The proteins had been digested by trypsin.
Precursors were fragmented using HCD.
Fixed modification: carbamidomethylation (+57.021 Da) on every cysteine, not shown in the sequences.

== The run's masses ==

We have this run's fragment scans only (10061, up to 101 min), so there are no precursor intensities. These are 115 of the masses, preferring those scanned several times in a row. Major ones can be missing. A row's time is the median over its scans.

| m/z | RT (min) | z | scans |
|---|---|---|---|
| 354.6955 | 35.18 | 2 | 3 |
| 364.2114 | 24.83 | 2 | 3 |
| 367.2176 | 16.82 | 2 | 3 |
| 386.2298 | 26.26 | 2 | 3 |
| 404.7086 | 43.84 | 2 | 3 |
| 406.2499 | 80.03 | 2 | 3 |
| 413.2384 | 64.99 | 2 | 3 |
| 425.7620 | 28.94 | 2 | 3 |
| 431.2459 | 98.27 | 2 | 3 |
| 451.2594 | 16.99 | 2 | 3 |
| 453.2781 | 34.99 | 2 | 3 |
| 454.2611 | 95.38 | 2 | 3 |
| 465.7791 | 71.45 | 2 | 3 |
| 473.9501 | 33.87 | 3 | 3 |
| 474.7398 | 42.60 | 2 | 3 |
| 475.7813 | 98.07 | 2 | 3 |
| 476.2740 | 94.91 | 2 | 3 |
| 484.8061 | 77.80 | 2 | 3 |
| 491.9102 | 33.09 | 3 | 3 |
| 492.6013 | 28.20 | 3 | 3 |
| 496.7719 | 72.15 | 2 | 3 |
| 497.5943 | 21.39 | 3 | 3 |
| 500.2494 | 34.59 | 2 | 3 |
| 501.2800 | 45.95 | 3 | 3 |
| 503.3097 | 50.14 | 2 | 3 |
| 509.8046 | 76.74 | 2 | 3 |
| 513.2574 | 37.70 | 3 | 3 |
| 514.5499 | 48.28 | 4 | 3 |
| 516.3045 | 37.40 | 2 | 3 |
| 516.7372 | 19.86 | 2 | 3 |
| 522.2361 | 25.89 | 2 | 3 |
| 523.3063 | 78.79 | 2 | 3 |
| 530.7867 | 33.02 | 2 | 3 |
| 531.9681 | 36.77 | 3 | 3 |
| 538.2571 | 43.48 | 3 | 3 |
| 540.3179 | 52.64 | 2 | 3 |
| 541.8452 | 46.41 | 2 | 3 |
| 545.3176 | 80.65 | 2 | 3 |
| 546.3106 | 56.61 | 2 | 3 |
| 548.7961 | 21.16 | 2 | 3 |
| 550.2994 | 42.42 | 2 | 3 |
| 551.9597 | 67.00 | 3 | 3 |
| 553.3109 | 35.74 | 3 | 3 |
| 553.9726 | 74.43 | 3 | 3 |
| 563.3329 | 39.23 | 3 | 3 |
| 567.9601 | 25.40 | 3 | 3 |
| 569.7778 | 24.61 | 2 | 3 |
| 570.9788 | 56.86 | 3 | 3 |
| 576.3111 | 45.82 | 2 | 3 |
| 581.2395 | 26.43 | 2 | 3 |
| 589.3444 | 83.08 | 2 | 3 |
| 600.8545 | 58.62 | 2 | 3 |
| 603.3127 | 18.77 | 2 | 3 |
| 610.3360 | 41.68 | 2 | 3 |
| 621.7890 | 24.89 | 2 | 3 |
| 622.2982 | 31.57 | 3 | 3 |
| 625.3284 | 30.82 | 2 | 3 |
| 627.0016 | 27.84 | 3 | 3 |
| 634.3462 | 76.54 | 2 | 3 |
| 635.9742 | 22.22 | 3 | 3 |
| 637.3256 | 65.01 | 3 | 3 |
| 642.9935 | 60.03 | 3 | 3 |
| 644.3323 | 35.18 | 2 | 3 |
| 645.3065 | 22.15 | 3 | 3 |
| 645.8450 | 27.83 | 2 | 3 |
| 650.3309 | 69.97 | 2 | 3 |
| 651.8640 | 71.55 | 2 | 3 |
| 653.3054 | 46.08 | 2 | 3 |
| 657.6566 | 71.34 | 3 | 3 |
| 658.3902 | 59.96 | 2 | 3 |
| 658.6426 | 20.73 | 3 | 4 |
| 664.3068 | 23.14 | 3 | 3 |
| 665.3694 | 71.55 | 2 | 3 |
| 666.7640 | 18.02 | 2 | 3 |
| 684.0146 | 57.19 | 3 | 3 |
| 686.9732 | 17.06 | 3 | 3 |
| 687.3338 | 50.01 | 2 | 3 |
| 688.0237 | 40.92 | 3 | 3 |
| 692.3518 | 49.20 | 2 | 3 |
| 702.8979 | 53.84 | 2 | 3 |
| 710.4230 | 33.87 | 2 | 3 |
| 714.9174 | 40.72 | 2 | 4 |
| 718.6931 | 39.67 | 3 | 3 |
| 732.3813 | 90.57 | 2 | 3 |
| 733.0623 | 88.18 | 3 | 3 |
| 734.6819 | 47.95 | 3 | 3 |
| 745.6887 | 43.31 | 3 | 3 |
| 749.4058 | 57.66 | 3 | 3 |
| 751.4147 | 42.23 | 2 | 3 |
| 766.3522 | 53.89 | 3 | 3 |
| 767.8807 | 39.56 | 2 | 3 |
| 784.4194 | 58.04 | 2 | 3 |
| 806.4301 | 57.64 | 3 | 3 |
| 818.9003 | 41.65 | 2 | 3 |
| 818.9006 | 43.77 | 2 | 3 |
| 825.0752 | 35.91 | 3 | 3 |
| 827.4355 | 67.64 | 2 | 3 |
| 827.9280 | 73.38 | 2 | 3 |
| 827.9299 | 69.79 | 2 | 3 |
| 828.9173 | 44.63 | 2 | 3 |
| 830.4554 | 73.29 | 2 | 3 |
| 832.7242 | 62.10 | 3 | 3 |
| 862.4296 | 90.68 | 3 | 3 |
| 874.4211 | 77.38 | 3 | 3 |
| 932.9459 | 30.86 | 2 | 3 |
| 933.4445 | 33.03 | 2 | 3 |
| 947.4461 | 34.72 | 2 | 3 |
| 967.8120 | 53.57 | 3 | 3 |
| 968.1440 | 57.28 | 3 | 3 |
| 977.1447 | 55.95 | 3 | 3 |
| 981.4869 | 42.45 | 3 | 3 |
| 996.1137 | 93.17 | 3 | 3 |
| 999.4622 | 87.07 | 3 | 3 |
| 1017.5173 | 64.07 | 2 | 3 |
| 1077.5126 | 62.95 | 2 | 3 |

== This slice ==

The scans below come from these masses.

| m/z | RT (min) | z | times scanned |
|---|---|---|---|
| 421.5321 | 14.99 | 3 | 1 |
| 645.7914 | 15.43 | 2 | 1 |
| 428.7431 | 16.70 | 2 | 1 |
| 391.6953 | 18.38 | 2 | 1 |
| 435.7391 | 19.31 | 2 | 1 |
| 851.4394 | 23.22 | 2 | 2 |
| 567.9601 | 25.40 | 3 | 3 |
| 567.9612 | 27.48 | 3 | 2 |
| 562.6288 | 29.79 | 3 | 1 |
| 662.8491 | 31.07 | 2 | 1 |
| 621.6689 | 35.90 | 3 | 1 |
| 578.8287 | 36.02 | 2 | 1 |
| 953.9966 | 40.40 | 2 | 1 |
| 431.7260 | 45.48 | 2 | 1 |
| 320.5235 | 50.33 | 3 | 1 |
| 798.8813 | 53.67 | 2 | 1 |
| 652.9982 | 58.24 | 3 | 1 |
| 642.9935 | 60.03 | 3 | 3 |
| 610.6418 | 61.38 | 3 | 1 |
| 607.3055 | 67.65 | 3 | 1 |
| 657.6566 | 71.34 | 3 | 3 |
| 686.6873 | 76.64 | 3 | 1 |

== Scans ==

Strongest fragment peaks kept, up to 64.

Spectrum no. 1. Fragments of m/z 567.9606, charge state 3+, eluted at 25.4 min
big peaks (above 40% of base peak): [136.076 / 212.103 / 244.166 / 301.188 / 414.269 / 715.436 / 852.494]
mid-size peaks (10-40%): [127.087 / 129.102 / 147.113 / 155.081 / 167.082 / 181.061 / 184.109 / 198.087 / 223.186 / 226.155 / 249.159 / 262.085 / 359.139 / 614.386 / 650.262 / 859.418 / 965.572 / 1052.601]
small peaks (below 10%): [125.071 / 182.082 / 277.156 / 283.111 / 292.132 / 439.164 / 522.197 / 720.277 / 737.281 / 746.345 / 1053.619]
Top candidate: PNM[Oxidation]YQSLHTTVIGPK (99%)
Fragment ions: GP-28 internal = 127.087 | y1-18 = 129.102 | imm. Y = 136.076 | y1 = 147.113 | GP internal = 155.081 | a2 = 184.109 | b2 = 212.103 | y2-18 = 226.155 | y2 = 244.166 | NM[Oxidation] internal = 262.085 | YQ internal = 292.132 | y3 = 301.188 | b3 = 359.139 | y4 = 414.269 | M[Oxidation]YQ internal = 439.164 | b4 = 522.197 | y6 = 614.386 | b5 = 650.262 | y7 = 715.436 | y8 = 852.494 | y9 = 965.572 | y10 = 1052.601

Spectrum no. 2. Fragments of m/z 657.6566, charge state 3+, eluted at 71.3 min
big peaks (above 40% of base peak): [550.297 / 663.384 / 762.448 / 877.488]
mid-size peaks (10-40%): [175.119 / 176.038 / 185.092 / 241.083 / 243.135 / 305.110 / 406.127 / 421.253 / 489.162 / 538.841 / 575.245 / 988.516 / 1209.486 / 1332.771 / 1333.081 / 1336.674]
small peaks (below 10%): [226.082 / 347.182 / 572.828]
Top candidate: [Formyl]-M[Oxidation]ETTKPSFQDVLEFVR (85%); or other (15%)
Fragment ions: y1 = 175.119 | b1 = 176.038 | PS internal = 185.092 | b2-64 = 241.083 | LE internal = 243.135 | b3 = 406.127 | y3 = 421.253 | b4-18 = 489.162 | y4 = 550.297 | PSFQD internal = 575.245 | y5 = 663.384 | y6 = 762.448 | y7 = 877.488 | y8-17 = 988.516 | b10 = 1209.486 | y11 = 1336.674

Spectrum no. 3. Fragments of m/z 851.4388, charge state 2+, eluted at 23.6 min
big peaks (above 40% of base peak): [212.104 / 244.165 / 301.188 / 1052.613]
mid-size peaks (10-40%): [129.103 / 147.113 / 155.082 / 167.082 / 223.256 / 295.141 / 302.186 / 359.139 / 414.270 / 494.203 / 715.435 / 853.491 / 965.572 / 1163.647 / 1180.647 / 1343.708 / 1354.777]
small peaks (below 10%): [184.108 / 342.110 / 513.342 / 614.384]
Same neutral mass as scan 1, at another charge, but 2 min earlier. Shared peaks include that scan's y1, y2, y3, y4, y6, y7, y9 and y10.
Top candidate: PNM[Oxidation]YQSLHTTVIGPK (99%)
Fragment ions: y1-18 = 129.103 | y1 = 147.113 | GP internal = 155.082 | a2 = 184.108 | b2 = 212.104 | y2 = 244.165 | b3-64 = 295.141 | y3 = 301.188 | b3-17 = 342.110 | b3 = 359.139 | y4 = 414.270 | y5 = 513.342 | y6 = 614.384 | y7 = 715.435 | y9 = 965.572 | y10 = 1052.613 | y11-17 = 1163.647 | y11 = 1180.647 | y12 = 1343.708

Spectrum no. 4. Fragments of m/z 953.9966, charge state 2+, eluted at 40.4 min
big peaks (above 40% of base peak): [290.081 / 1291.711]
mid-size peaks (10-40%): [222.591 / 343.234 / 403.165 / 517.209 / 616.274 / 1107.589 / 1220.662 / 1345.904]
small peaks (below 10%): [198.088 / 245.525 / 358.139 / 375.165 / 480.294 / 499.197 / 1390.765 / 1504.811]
Top candidate: [Formyl]-NM[Oxidation]INVALNNGTLQHPVK (90%)
Fragment ions: b2 = 290.081 | y3 = 343.234 | a3 = 375.165 | b3 = 403.165 | y4 = 480.294 | b4-18 = 499.197 | b4 = 517.209 | b5 = 616.274 | y10 = 1107.589 | y11 = 1220.662 | y12 = 1291.711 | y13 = 1390.765 | y14 = 1504.811

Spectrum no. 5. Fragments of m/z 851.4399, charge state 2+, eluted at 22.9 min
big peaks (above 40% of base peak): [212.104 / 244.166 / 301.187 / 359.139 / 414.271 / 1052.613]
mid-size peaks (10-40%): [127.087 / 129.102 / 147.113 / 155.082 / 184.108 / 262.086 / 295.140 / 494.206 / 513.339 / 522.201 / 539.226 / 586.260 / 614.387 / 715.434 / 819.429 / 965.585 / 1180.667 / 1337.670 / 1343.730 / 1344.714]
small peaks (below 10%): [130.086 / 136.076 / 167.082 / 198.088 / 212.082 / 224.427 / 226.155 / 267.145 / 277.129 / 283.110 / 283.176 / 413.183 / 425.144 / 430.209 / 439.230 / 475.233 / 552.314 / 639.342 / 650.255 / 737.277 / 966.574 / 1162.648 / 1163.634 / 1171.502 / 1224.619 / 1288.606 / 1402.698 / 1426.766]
Same precursor as scan 3. Recurring here: that scan's y4, y5, y6, y7, y9, y10, y11 and y12.
Top candidate: PNM[Oxidation]YQSLHTTVIGPK (99%)
Fragment ions: GP-28 internal = 127.087 | y1-18 = 129.102 | y1-17 = 130.086 | imm. Y = 136.076 | y1 = 147.113 | GP internal = 155.082 | a2 = 184.108 | b2 = 212.104 | y2-18 = 226.155 | y2 = 244.166 | NM[Oxidation] internal = 262.086 | y3-18 = 283.176 | b3-64 = 295.140 | y3 = 301.187 | b3 = 359.139 | y4 = 414.271 | SLHT internal = 439.230 | a4 = 494.206 | y5 = 513.339 | b4 = 522.201 | b10-18^2+ = 586.260 | y6 = 614.387 | b5 = 650.255 | y7 = 715.434 | y9 = 965.585 | y10 = 1052.613 | y11-18 = 1162.648 | y11-17 = 1163.634 | y11 = 1180.667 | b11 = 1288.606 | y12 = 1343.730 | y13-64 = 1426.766

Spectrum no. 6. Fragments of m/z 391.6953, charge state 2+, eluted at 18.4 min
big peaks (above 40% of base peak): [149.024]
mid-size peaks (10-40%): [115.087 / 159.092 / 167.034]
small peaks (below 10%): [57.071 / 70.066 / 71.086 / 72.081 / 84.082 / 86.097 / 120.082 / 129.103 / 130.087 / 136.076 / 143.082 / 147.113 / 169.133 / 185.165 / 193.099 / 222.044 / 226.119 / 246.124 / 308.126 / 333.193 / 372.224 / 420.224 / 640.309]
Top candidate: AAGYSWK (98%)
Fragment ions: imm. K-17 = 84.082 | a2 = 115.087 | y1-18 = 129.103 | y1-17 = 130.087 | imm. Y = 136.076 | b2 = 143.082 | y1 = 147.113 | imm. W = 159.092 | GYS internal = 308.126 | y2 = 333.193 | y3 = 420.224 | y5 = 640.309

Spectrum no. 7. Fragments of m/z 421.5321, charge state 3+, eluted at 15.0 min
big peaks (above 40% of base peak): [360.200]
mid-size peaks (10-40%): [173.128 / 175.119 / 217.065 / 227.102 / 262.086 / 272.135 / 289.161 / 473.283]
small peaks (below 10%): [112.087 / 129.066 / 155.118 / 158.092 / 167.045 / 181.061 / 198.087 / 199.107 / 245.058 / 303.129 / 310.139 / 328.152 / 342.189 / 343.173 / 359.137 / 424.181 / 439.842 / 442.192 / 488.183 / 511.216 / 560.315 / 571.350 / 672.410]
Top candidate: M[Oxidation]NPETNSIANR (99%)
Fragment ions: imm. R-17 = 112.087 | y1-17 = 158.092 | y1 = 175.119 | b2-64 = 198.087 | PE-28 internal = 199.107 | PE internal = 227.102 | b2-17 = 245.058 | b2 = 262.086 | y2-17 = 272.135 | y2 = 289.161 | TNS internal = 303.129 | PET-18 internal = 310.139 | PET internal = 328.152 | y3-18 = 342.189 | y3-17 = 343.173 | b3 = 359.137 | y3 = 360.200 | b4-64 = 424.181 | NPET internal = 442.192 | y4 = 473.283 | b4 = 488.183 | y5 = 560.315

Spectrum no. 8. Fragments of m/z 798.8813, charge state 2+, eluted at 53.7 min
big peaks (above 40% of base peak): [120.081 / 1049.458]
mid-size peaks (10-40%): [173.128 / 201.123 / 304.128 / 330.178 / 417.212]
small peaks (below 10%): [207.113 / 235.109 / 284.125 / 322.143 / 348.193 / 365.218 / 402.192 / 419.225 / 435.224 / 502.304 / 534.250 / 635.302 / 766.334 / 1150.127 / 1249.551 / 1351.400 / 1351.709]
Top candidate: LSFALPADM[Oxidation]TDQSGK (80%); or other (20%)
Fragment ions: imm. F = 120.081 | a2 = 173.128 | b2 = 201.123 | SF-28 internal = 207.113 | SF internal = 235.109 | PAD internal = 284.125 | b3-18 = 330.178 | b3 = 348.193 | y4-17 = 402.192 | b4 = 419.225 | y5 = 534.250 | y6 = 635.302 | y12 = 1249.551

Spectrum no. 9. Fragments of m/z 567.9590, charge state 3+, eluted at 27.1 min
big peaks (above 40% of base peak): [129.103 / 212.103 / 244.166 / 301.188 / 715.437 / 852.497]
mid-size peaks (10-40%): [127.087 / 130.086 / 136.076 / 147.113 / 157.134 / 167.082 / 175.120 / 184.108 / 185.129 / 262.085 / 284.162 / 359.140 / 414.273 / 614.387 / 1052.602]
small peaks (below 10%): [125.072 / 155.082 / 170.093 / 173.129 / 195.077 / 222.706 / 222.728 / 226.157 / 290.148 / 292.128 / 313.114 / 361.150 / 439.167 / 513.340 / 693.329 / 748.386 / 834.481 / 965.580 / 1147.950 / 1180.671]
Same precursor as scan 1, but 2 min later. Shared peaks include that scan's y2, y3, y4, y6, y7, y8, y9 and y10.
Top candidate: PNM[Oxidation]YQSLHTTVIGPK (99%)
Fragment ions: GP-28 internal = 127.087 | y1-18 = 129.103 | y1-17 = 130.086 | imm. Y = 136.076 | y1 = 147.113 | GP internal = 155.082 | a2 = 184.108 | b2-17 = 195.077 | b2 = 212.103 | y2-18 = 226.157 | y2 = 244.166 | NM[Oxidation] internal = 262.085 | y3-17 = 284.162 | YQ internal = 292.128 | y3 = 301.188 | b3 = 359.140 | y4 = 414.273 | M[Oxidation]YQ internal = 439.167 | y5 = 513.340 | y6 = 614.387 | y7 = 715.437 | y8-18 = 834.481 | y8 = 852.497 | y9 = 965.580 | y10 = 1052.602 | y11 = 1180.671

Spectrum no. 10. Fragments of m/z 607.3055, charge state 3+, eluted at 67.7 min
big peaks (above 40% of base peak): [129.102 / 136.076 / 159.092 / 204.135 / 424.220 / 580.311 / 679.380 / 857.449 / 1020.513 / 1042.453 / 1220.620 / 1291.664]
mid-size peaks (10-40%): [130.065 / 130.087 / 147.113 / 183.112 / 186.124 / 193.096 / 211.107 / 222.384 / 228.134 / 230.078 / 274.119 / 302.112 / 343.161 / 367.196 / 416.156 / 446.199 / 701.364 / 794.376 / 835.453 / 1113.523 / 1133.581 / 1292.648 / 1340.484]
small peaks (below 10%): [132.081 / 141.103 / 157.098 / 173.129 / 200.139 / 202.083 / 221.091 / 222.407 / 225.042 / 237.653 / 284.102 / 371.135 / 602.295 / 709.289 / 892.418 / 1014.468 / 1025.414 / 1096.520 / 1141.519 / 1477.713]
Top candidate: no confident match

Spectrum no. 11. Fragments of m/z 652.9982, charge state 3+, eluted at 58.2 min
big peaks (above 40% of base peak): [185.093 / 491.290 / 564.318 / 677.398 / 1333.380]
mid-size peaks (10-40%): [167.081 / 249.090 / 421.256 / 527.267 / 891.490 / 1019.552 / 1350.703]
Top candidate: M[Oxidation]ETTKPSFQDVLE[Methyl]FVR (40%); or other (60%)
Fragment ions: PS-18 internal = 167.081 | PS internal = 185.093 | a2 = 249.090 | y3 = 421.256 | y4 = 564.318 | y5 = 677.398 | y7 = 891.490 | y8 = 1019.552 | y11 = 1350.703

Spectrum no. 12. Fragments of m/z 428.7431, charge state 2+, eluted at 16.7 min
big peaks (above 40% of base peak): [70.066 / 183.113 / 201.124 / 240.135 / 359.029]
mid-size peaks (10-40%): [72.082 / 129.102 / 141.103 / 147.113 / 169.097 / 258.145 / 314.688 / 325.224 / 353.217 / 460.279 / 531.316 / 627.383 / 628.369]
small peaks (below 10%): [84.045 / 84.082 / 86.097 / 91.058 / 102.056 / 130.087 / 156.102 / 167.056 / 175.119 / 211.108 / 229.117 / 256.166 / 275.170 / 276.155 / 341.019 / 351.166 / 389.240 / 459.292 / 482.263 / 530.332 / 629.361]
Top candidate: EVPAAIQ[Deamidated]K (98%)
Fragment ions: imm. P = 70.066 | imm. V = 72.082 | imm. E-18 = 84.045 | imm. K-17 = 84.082 | imm. L/I = 86.097 | a1 = 102.056 | y1-18 = 129.102 | y1-17 = 130.087 | PA-28 internal = 141.103 | y1 = 147.113 | PA internal = 169.097 | a2 = 201.124 | b2-18 = 211.108 | b2 = 229.117 | PAA internal = 240.135 | AAI internal = 256.166 | y2-18 = 258.145 | y2 = 276.155 | y6^2+ = 314.688 | PAAI internal = 353.217 | y3 = 389.240 | y4 = 460.279 | PAAIQ[Deamidated] internal = 482.263 | y5 = 531.316 | y6 = 628.369

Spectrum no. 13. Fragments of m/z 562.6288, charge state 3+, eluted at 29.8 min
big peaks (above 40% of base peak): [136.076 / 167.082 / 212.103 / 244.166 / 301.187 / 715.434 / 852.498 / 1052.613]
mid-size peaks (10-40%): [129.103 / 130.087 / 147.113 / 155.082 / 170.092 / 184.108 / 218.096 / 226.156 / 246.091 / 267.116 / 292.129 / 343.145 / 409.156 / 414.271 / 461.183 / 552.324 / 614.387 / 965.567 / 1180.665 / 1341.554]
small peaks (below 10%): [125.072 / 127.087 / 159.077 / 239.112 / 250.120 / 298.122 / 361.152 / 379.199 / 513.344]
Compared with scan 9, the neutral mass is about 15.99 Da lighter. Recurring here: that scan's y4, y5, y6, y7, y8, y9, y10 and y11. Moved by the same mass: scan 9's b3 to 343.145.
Top candidate: PNMYQSLHTTVIGPK (99%)
Fragment ions: GP-28 internal = 127.087 | y1-18 = 129.103 | y1-17 = 130.087 | imm. Y = 136.076 | y1 = 147.113 | GP internal = 155.082 | a2 = 184.108 | b2 = 212.103 | NM-28 internal = 218.096 | y2-18 = 226.156 | HT internal = 239.112 | y2 = 244.166 | NM internal = 246.091 | YQ internal = 292.129 | y3 = 301.187 | b3 = 343.145 | NMY internal = 409.156 | y4 = 414.271 | y5 = 513.344 | y6 = 614.387 | y7 = 715.434 | y8 = 852.498 | y9 = 965.567 | y10 = 1052.613 | y11 = 1180.665

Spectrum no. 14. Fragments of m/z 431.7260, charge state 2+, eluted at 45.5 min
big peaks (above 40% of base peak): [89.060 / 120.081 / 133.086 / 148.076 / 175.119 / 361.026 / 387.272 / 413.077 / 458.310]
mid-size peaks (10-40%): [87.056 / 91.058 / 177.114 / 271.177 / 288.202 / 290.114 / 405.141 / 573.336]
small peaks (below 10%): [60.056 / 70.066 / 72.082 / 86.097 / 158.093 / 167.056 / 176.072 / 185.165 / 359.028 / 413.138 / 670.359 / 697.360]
Top candidate: [Formyl]-FNDAVIR (90%)
Fragment ions: imm. V = 72.082 | imm. L/I = 86.097 | imm. N = 87.056 | imm. F = 120.081 | a1 = 148.076 | y1-17 = 158.093 | y1 = 175.119 | b1 = 176.072 | y2-17 = 271.177 | y2 = 288.202 | b2 = 290.114 | y3 = 387.272 | b3 = 405.141 | y4 = 458.310 | y5 = 573.336 | y6-17 = 670.359

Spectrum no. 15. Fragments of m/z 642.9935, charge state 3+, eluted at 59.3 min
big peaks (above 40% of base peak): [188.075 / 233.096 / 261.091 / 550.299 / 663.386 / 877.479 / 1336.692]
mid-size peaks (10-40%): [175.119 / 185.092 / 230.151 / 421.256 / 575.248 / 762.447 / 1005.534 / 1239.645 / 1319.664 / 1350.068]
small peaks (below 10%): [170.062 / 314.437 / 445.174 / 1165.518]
Compared with scan 2, the neutral mass is about 43.99 Da lighter. The peaks in common include that scan's y1, y3, y4, y5, y6, y7 and y11. Shifted by that mass: scan 2's b10 to 1165.518.
Top candidate: METTKPSFQDVLEFVR (99%)
Fragment ions: y1 = 175.119 | PS internal = 185.092 | TK internal = 230.151 | a2 = 233.096 | b2 = 261.091 | y3 = 421.256 | b4-18 = 445.174 | y4 = 550.299 | PSFQD internal = 575.248 | y5 = 663.386 | y6 = 762.447 | y7 = 877.479 | y8 = 1005.534 | b10 = 1165.518 | y10 = 1239.645 | y11-17 = 1319.664 | y11 = 1336.692

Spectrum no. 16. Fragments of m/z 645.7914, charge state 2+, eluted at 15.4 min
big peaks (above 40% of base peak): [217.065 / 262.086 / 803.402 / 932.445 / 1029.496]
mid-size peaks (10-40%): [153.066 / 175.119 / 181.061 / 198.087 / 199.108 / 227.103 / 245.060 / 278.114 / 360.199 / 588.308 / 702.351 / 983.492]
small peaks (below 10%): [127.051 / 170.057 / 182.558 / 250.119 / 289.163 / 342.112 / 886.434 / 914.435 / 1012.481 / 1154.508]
Relative to scan 7, the neutral mass is about 27.99 Da heavier. Recurring here: that scan's b2, y1, y2 and y3. Shifted by that mass: scan 7's y5 to 588.308.
Top candidate: M[Oxidation]NPETNS[Formyl]IANR (85%); or other (15%)
Fragment ions: y1 = 175.119 | b2-64 = 198.087 | PE-28 internal = 199.108 | PE internal = 227.103 | b2-17 = 245.060 | b2 = 262.086 | y2 = 289.163 | b3-17 = 342.112 | y3 = 360.199 | y5 = 588.308 | y6 = 702.351 | y7 = 803.402 | y8-18 = 914.435 | y8 = 932.445 | y9 = 1029.496

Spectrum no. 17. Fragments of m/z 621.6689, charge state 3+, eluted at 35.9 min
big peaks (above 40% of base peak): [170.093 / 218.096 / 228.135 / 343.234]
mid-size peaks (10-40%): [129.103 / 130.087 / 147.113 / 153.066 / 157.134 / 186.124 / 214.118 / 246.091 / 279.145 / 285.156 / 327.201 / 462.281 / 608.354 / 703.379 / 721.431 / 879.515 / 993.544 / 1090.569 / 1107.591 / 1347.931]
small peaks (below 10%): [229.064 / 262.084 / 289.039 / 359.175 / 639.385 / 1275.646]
Against scan 4, this peptide measures about 43.99 Da lighter. Recurring here: scan 4's y3 and y10. Moved by the same mass: that scan's b2 to 246.091, b3 to 359.175.
Top candidate: NMINVALNNGTLQHPVK (99%)
Fragment ions: y1-18 = 129.103 | y1-17 = 130.087 | y1 = 147.113 | NV-28 internal = 186.124 | NV internal = 214.118 | a2 = 218.096 | IN internal = 228.135 | b2-17 = 229.064 | b2 = 246.091 | NVA internal = 285.156 | INV internal = 327.201 | y3 = 343.234 | b3 = 359.175 | y4-18 = 462.281 | y5 = 608.354 | y6 = 721.431 | y8 = 879.515 | y9 = 993.544 | y10-17 = 1090.569 | y10 = 1107.591

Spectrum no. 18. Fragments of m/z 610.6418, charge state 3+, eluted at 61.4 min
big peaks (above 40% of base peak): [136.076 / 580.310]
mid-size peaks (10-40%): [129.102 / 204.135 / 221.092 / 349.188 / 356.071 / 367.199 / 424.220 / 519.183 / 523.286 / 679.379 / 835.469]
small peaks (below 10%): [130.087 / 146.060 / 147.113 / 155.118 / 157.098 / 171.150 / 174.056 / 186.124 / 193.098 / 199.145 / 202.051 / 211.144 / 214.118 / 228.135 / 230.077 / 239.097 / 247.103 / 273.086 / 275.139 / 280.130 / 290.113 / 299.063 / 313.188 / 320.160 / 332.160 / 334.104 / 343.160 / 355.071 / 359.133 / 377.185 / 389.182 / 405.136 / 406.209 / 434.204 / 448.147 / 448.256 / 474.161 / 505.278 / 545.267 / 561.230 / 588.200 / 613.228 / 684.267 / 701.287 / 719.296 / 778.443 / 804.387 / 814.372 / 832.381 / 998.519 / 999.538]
Top candidate: LNDW[Dioxidation]ASIYGVVGVGYGK (90%)
Fragment ions: y1-18 = 129.102 | y1-17 = 130.087 | imm. Y = 136.076 | y1 = 147.113 | GV internal = 157.098 | VV-28 internal = 171.150 | y2-18 = 186.124 | YG-28 internal = 193.098 | VV internal = 199.145 | y2 = 204.135 | GVG internal = 214.118 | YG internal = 221.092 | b2 = 228.135 | ND internal = 230.077 | W[Dioxidation]A internal = 290.113 | GVVG internal = 313.188 | YGV internal = 320.160 | DW[Dioxidation] internal = 334.104 | b3 = 343.160 | y3-18 = 349.188 | y3 = 367.199 | GVGY internal = 377.185 | y4-18 = 406.209 | y4 = 424.220 | NDW[Dioxidation] internal = 448.147 | NDW[Dioxidation]A internal = 519.183 | y5 = 523.286 | b4 = 561.230 | y6 = 580.310 | y7 = 679.379 | b6-18 = 701.287 | b6 = 719.296 | y8 = 778.443 | a7 = 804.387 | b7-18 = 814.372 | b7 = 832.381 | y9 = 835.469

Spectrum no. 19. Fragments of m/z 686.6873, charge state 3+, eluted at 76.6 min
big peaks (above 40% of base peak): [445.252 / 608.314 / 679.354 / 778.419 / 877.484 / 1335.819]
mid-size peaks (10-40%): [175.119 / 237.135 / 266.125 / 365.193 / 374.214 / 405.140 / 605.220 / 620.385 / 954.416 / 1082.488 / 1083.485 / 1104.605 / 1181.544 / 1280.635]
Top candidate: [Formyl]-DFNEALVHQVVVAYAAGAR (85%); or other (15%)
Fragment ions: y1 = 175.119 | VH internal = 237.135 | HQ internal = 266.125 | VHQ internal = 365.193 | y4 = 374.214 | b3 = 405.140 | y5 = 445.252 | b5 = 605.220 | y6 = 608.314 | y7 = 679.354 | y8 = 778.419 | y9 = 877.484 | b8 = 954.416 | b9 = 1082.488 | b9 isotope = 1083.485 | y11 = 1104.605 | b10 = 1181.544 | b11 = 1280.635

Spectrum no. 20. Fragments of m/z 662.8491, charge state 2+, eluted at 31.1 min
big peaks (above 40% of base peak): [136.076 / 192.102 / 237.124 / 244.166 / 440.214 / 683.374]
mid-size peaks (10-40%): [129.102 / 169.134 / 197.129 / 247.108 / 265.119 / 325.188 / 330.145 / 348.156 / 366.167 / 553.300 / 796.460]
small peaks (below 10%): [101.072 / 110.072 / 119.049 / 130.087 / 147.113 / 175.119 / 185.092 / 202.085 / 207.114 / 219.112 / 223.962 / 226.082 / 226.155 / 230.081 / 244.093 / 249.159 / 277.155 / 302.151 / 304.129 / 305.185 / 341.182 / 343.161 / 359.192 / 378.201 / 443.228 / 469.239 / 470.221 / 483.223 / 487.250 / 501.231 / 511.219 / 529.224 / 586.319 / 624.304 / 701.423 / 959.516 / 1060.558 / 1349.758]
Top candidate: unknown

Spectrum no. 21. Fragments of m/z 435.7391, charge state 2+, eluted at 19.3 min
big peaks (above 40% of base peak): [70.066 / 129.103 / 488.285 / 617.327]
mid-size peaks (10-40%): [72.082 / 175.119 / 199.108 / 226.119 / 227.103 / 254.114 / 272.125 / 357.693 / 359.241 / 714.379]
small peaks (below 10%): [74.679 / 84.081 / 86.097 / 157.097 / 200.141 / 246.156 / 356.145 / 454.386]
Top candidate: GVPEELAR (99%)
Fragment ions: imm. P = 70.066 | imm. V = 72.082 | imm. L/I = 86.097 | a2 = 129.103 | b2 = 157.097 | y1 = 175.119 | PE-28 internal = 199.108 | PE internal = 227.103 | y2 = 246.156 | PEE internal = 356.145 | y6^2+ = 357.693 | y3 = 359.241 | y4 = 488.285 | y5 = 617.327 | y6 = 714.379

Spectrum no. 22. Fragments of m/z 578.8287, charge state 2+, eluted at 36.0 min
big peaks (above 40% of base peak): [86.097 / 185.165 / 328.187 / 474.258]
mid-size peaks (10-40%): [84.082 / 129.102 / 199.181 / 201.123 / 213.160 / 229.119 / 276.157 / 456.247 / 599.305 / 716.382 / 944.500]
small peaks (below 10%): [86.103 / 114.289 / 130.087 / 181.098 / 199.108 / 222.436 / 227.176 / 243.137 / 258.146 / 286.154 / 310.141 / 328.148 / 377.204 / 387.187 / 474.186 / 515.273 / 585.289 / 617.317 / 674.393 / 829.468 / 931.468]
Top candidate: LVDIVE[Methyl]PTEK (90%)
Fragment ions: imm. K-17 = 84.082 | imm. L/I = 86.097 | y1-18 = 129.102 | y1-17 = 130.087 | PT-18 internal = 181.098 | a2 = 185.165 | PT internal = 199.108 | DI-28 internal = 201.123 | b2 = 213.160 | DI internal = 229.119 | VE[Methyl] internal = 243.137 | y2-18 = 258.146 | y2 = 276.157 | PTE-18 internal = 310.141 | PTE internal = 328.148 | b3 = 328.187 | y3 = 377.204 | y4-18 = 456.247 | y4 = 474.258 | y5-18 = 599.305 | y5 = 617.317 | y6 = 716.382 | y7 = 829.468 | y8 = 944.500

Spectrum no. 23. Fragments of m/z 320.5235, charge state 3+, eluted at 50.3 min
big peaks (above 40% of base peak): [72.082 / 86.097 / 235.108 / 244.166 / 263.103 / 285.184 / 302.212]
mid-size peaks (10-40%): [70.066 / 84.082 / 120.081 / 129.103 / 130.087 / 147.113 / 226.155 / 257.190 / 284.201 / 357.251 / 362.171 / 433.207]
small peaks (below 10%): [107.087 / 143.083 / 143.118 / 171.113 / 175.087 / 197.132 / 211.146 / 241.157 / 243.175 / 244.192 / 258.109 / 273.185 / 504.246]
Top candidate: DFVAAVLPK (99%)
Fragment ions: imm. P = 70.066 | imm. V = 72.082 | imm. K-17 = 84.082 | imm. L/I = 86.097 | imm. F = 120.081 | y1-18 = 129.103 | y1-17 = 130.087 | AA internal = 143.083 | VA-28 internal = 143.118 | y1 = 147.113 | VA internal = 171.113 | LP internal = 211.146 | y2-18 = 226.155 | a2 = 235.108 | y2 = 244.166 | b2 = 263.103 | y3 = 357.251 | b3 = 362.171 | b4 = 433.207 | b5 = 504.246

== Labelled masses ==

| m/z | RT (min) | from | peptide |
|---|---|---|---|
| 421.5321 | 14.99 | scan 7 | M[Oxidation]NPETNSIANR |
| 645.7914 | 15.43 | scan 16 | M[Oxidation]NPETNS[Formyl]IANR |
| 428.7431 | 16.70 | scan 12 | EVPAAIQ[Deamidated]K |
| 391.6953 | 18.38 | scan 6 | AAGYSWK |
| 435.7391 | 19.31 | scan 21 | GVPEELAR |
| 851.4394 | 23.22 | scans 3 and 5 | PNM[Oxidation]YQSLHTTVIGPK |
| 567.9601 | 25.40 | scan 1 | PNM[Oxidation]YQSLHTTVIGPK |
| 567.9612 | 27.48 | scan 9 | PNM[Oxidation]YQSLHTTVIGPK |
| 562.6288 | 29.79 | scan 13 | PNMYQSLHTTVIGPK |
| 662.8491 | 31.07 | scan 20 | unassigned |
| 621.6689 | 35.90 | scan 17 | NMINVALNNGTLQHPVK |
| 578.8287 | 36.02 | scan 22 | LVDIVE[Methyl]PTEK |
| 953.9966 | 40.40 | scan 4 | [Formyl]-NM[Oxidation]INVALNNGTLQHPVK |
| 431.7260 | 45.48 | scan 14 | [Formyl]-FNDAVIR |
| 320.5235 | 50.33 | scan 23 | DFVAAVLPK |
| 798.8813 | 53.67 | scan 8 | LSFALPADM[Oxidation]TDQSGK (uncertain) |
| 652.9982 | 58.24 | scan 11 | M[Oxidation]ETTKPSFQDVLE[Methyl]FVR (only a guess) |
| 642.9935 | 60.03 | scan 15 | METTKPSFQDVLEFVR |
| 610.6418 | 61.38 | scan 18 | LNDW[Dioxidation]ASIYGVVGVGYGK |
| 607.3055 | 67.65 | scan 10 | unassigned |
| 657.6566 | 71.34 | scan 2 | [Formyl]-M[Oxidation]ETTKPSFQDVLEFVR |
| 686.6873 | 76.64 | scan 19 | [Formyl]-DFNEALVHQVVVAYAAGAR |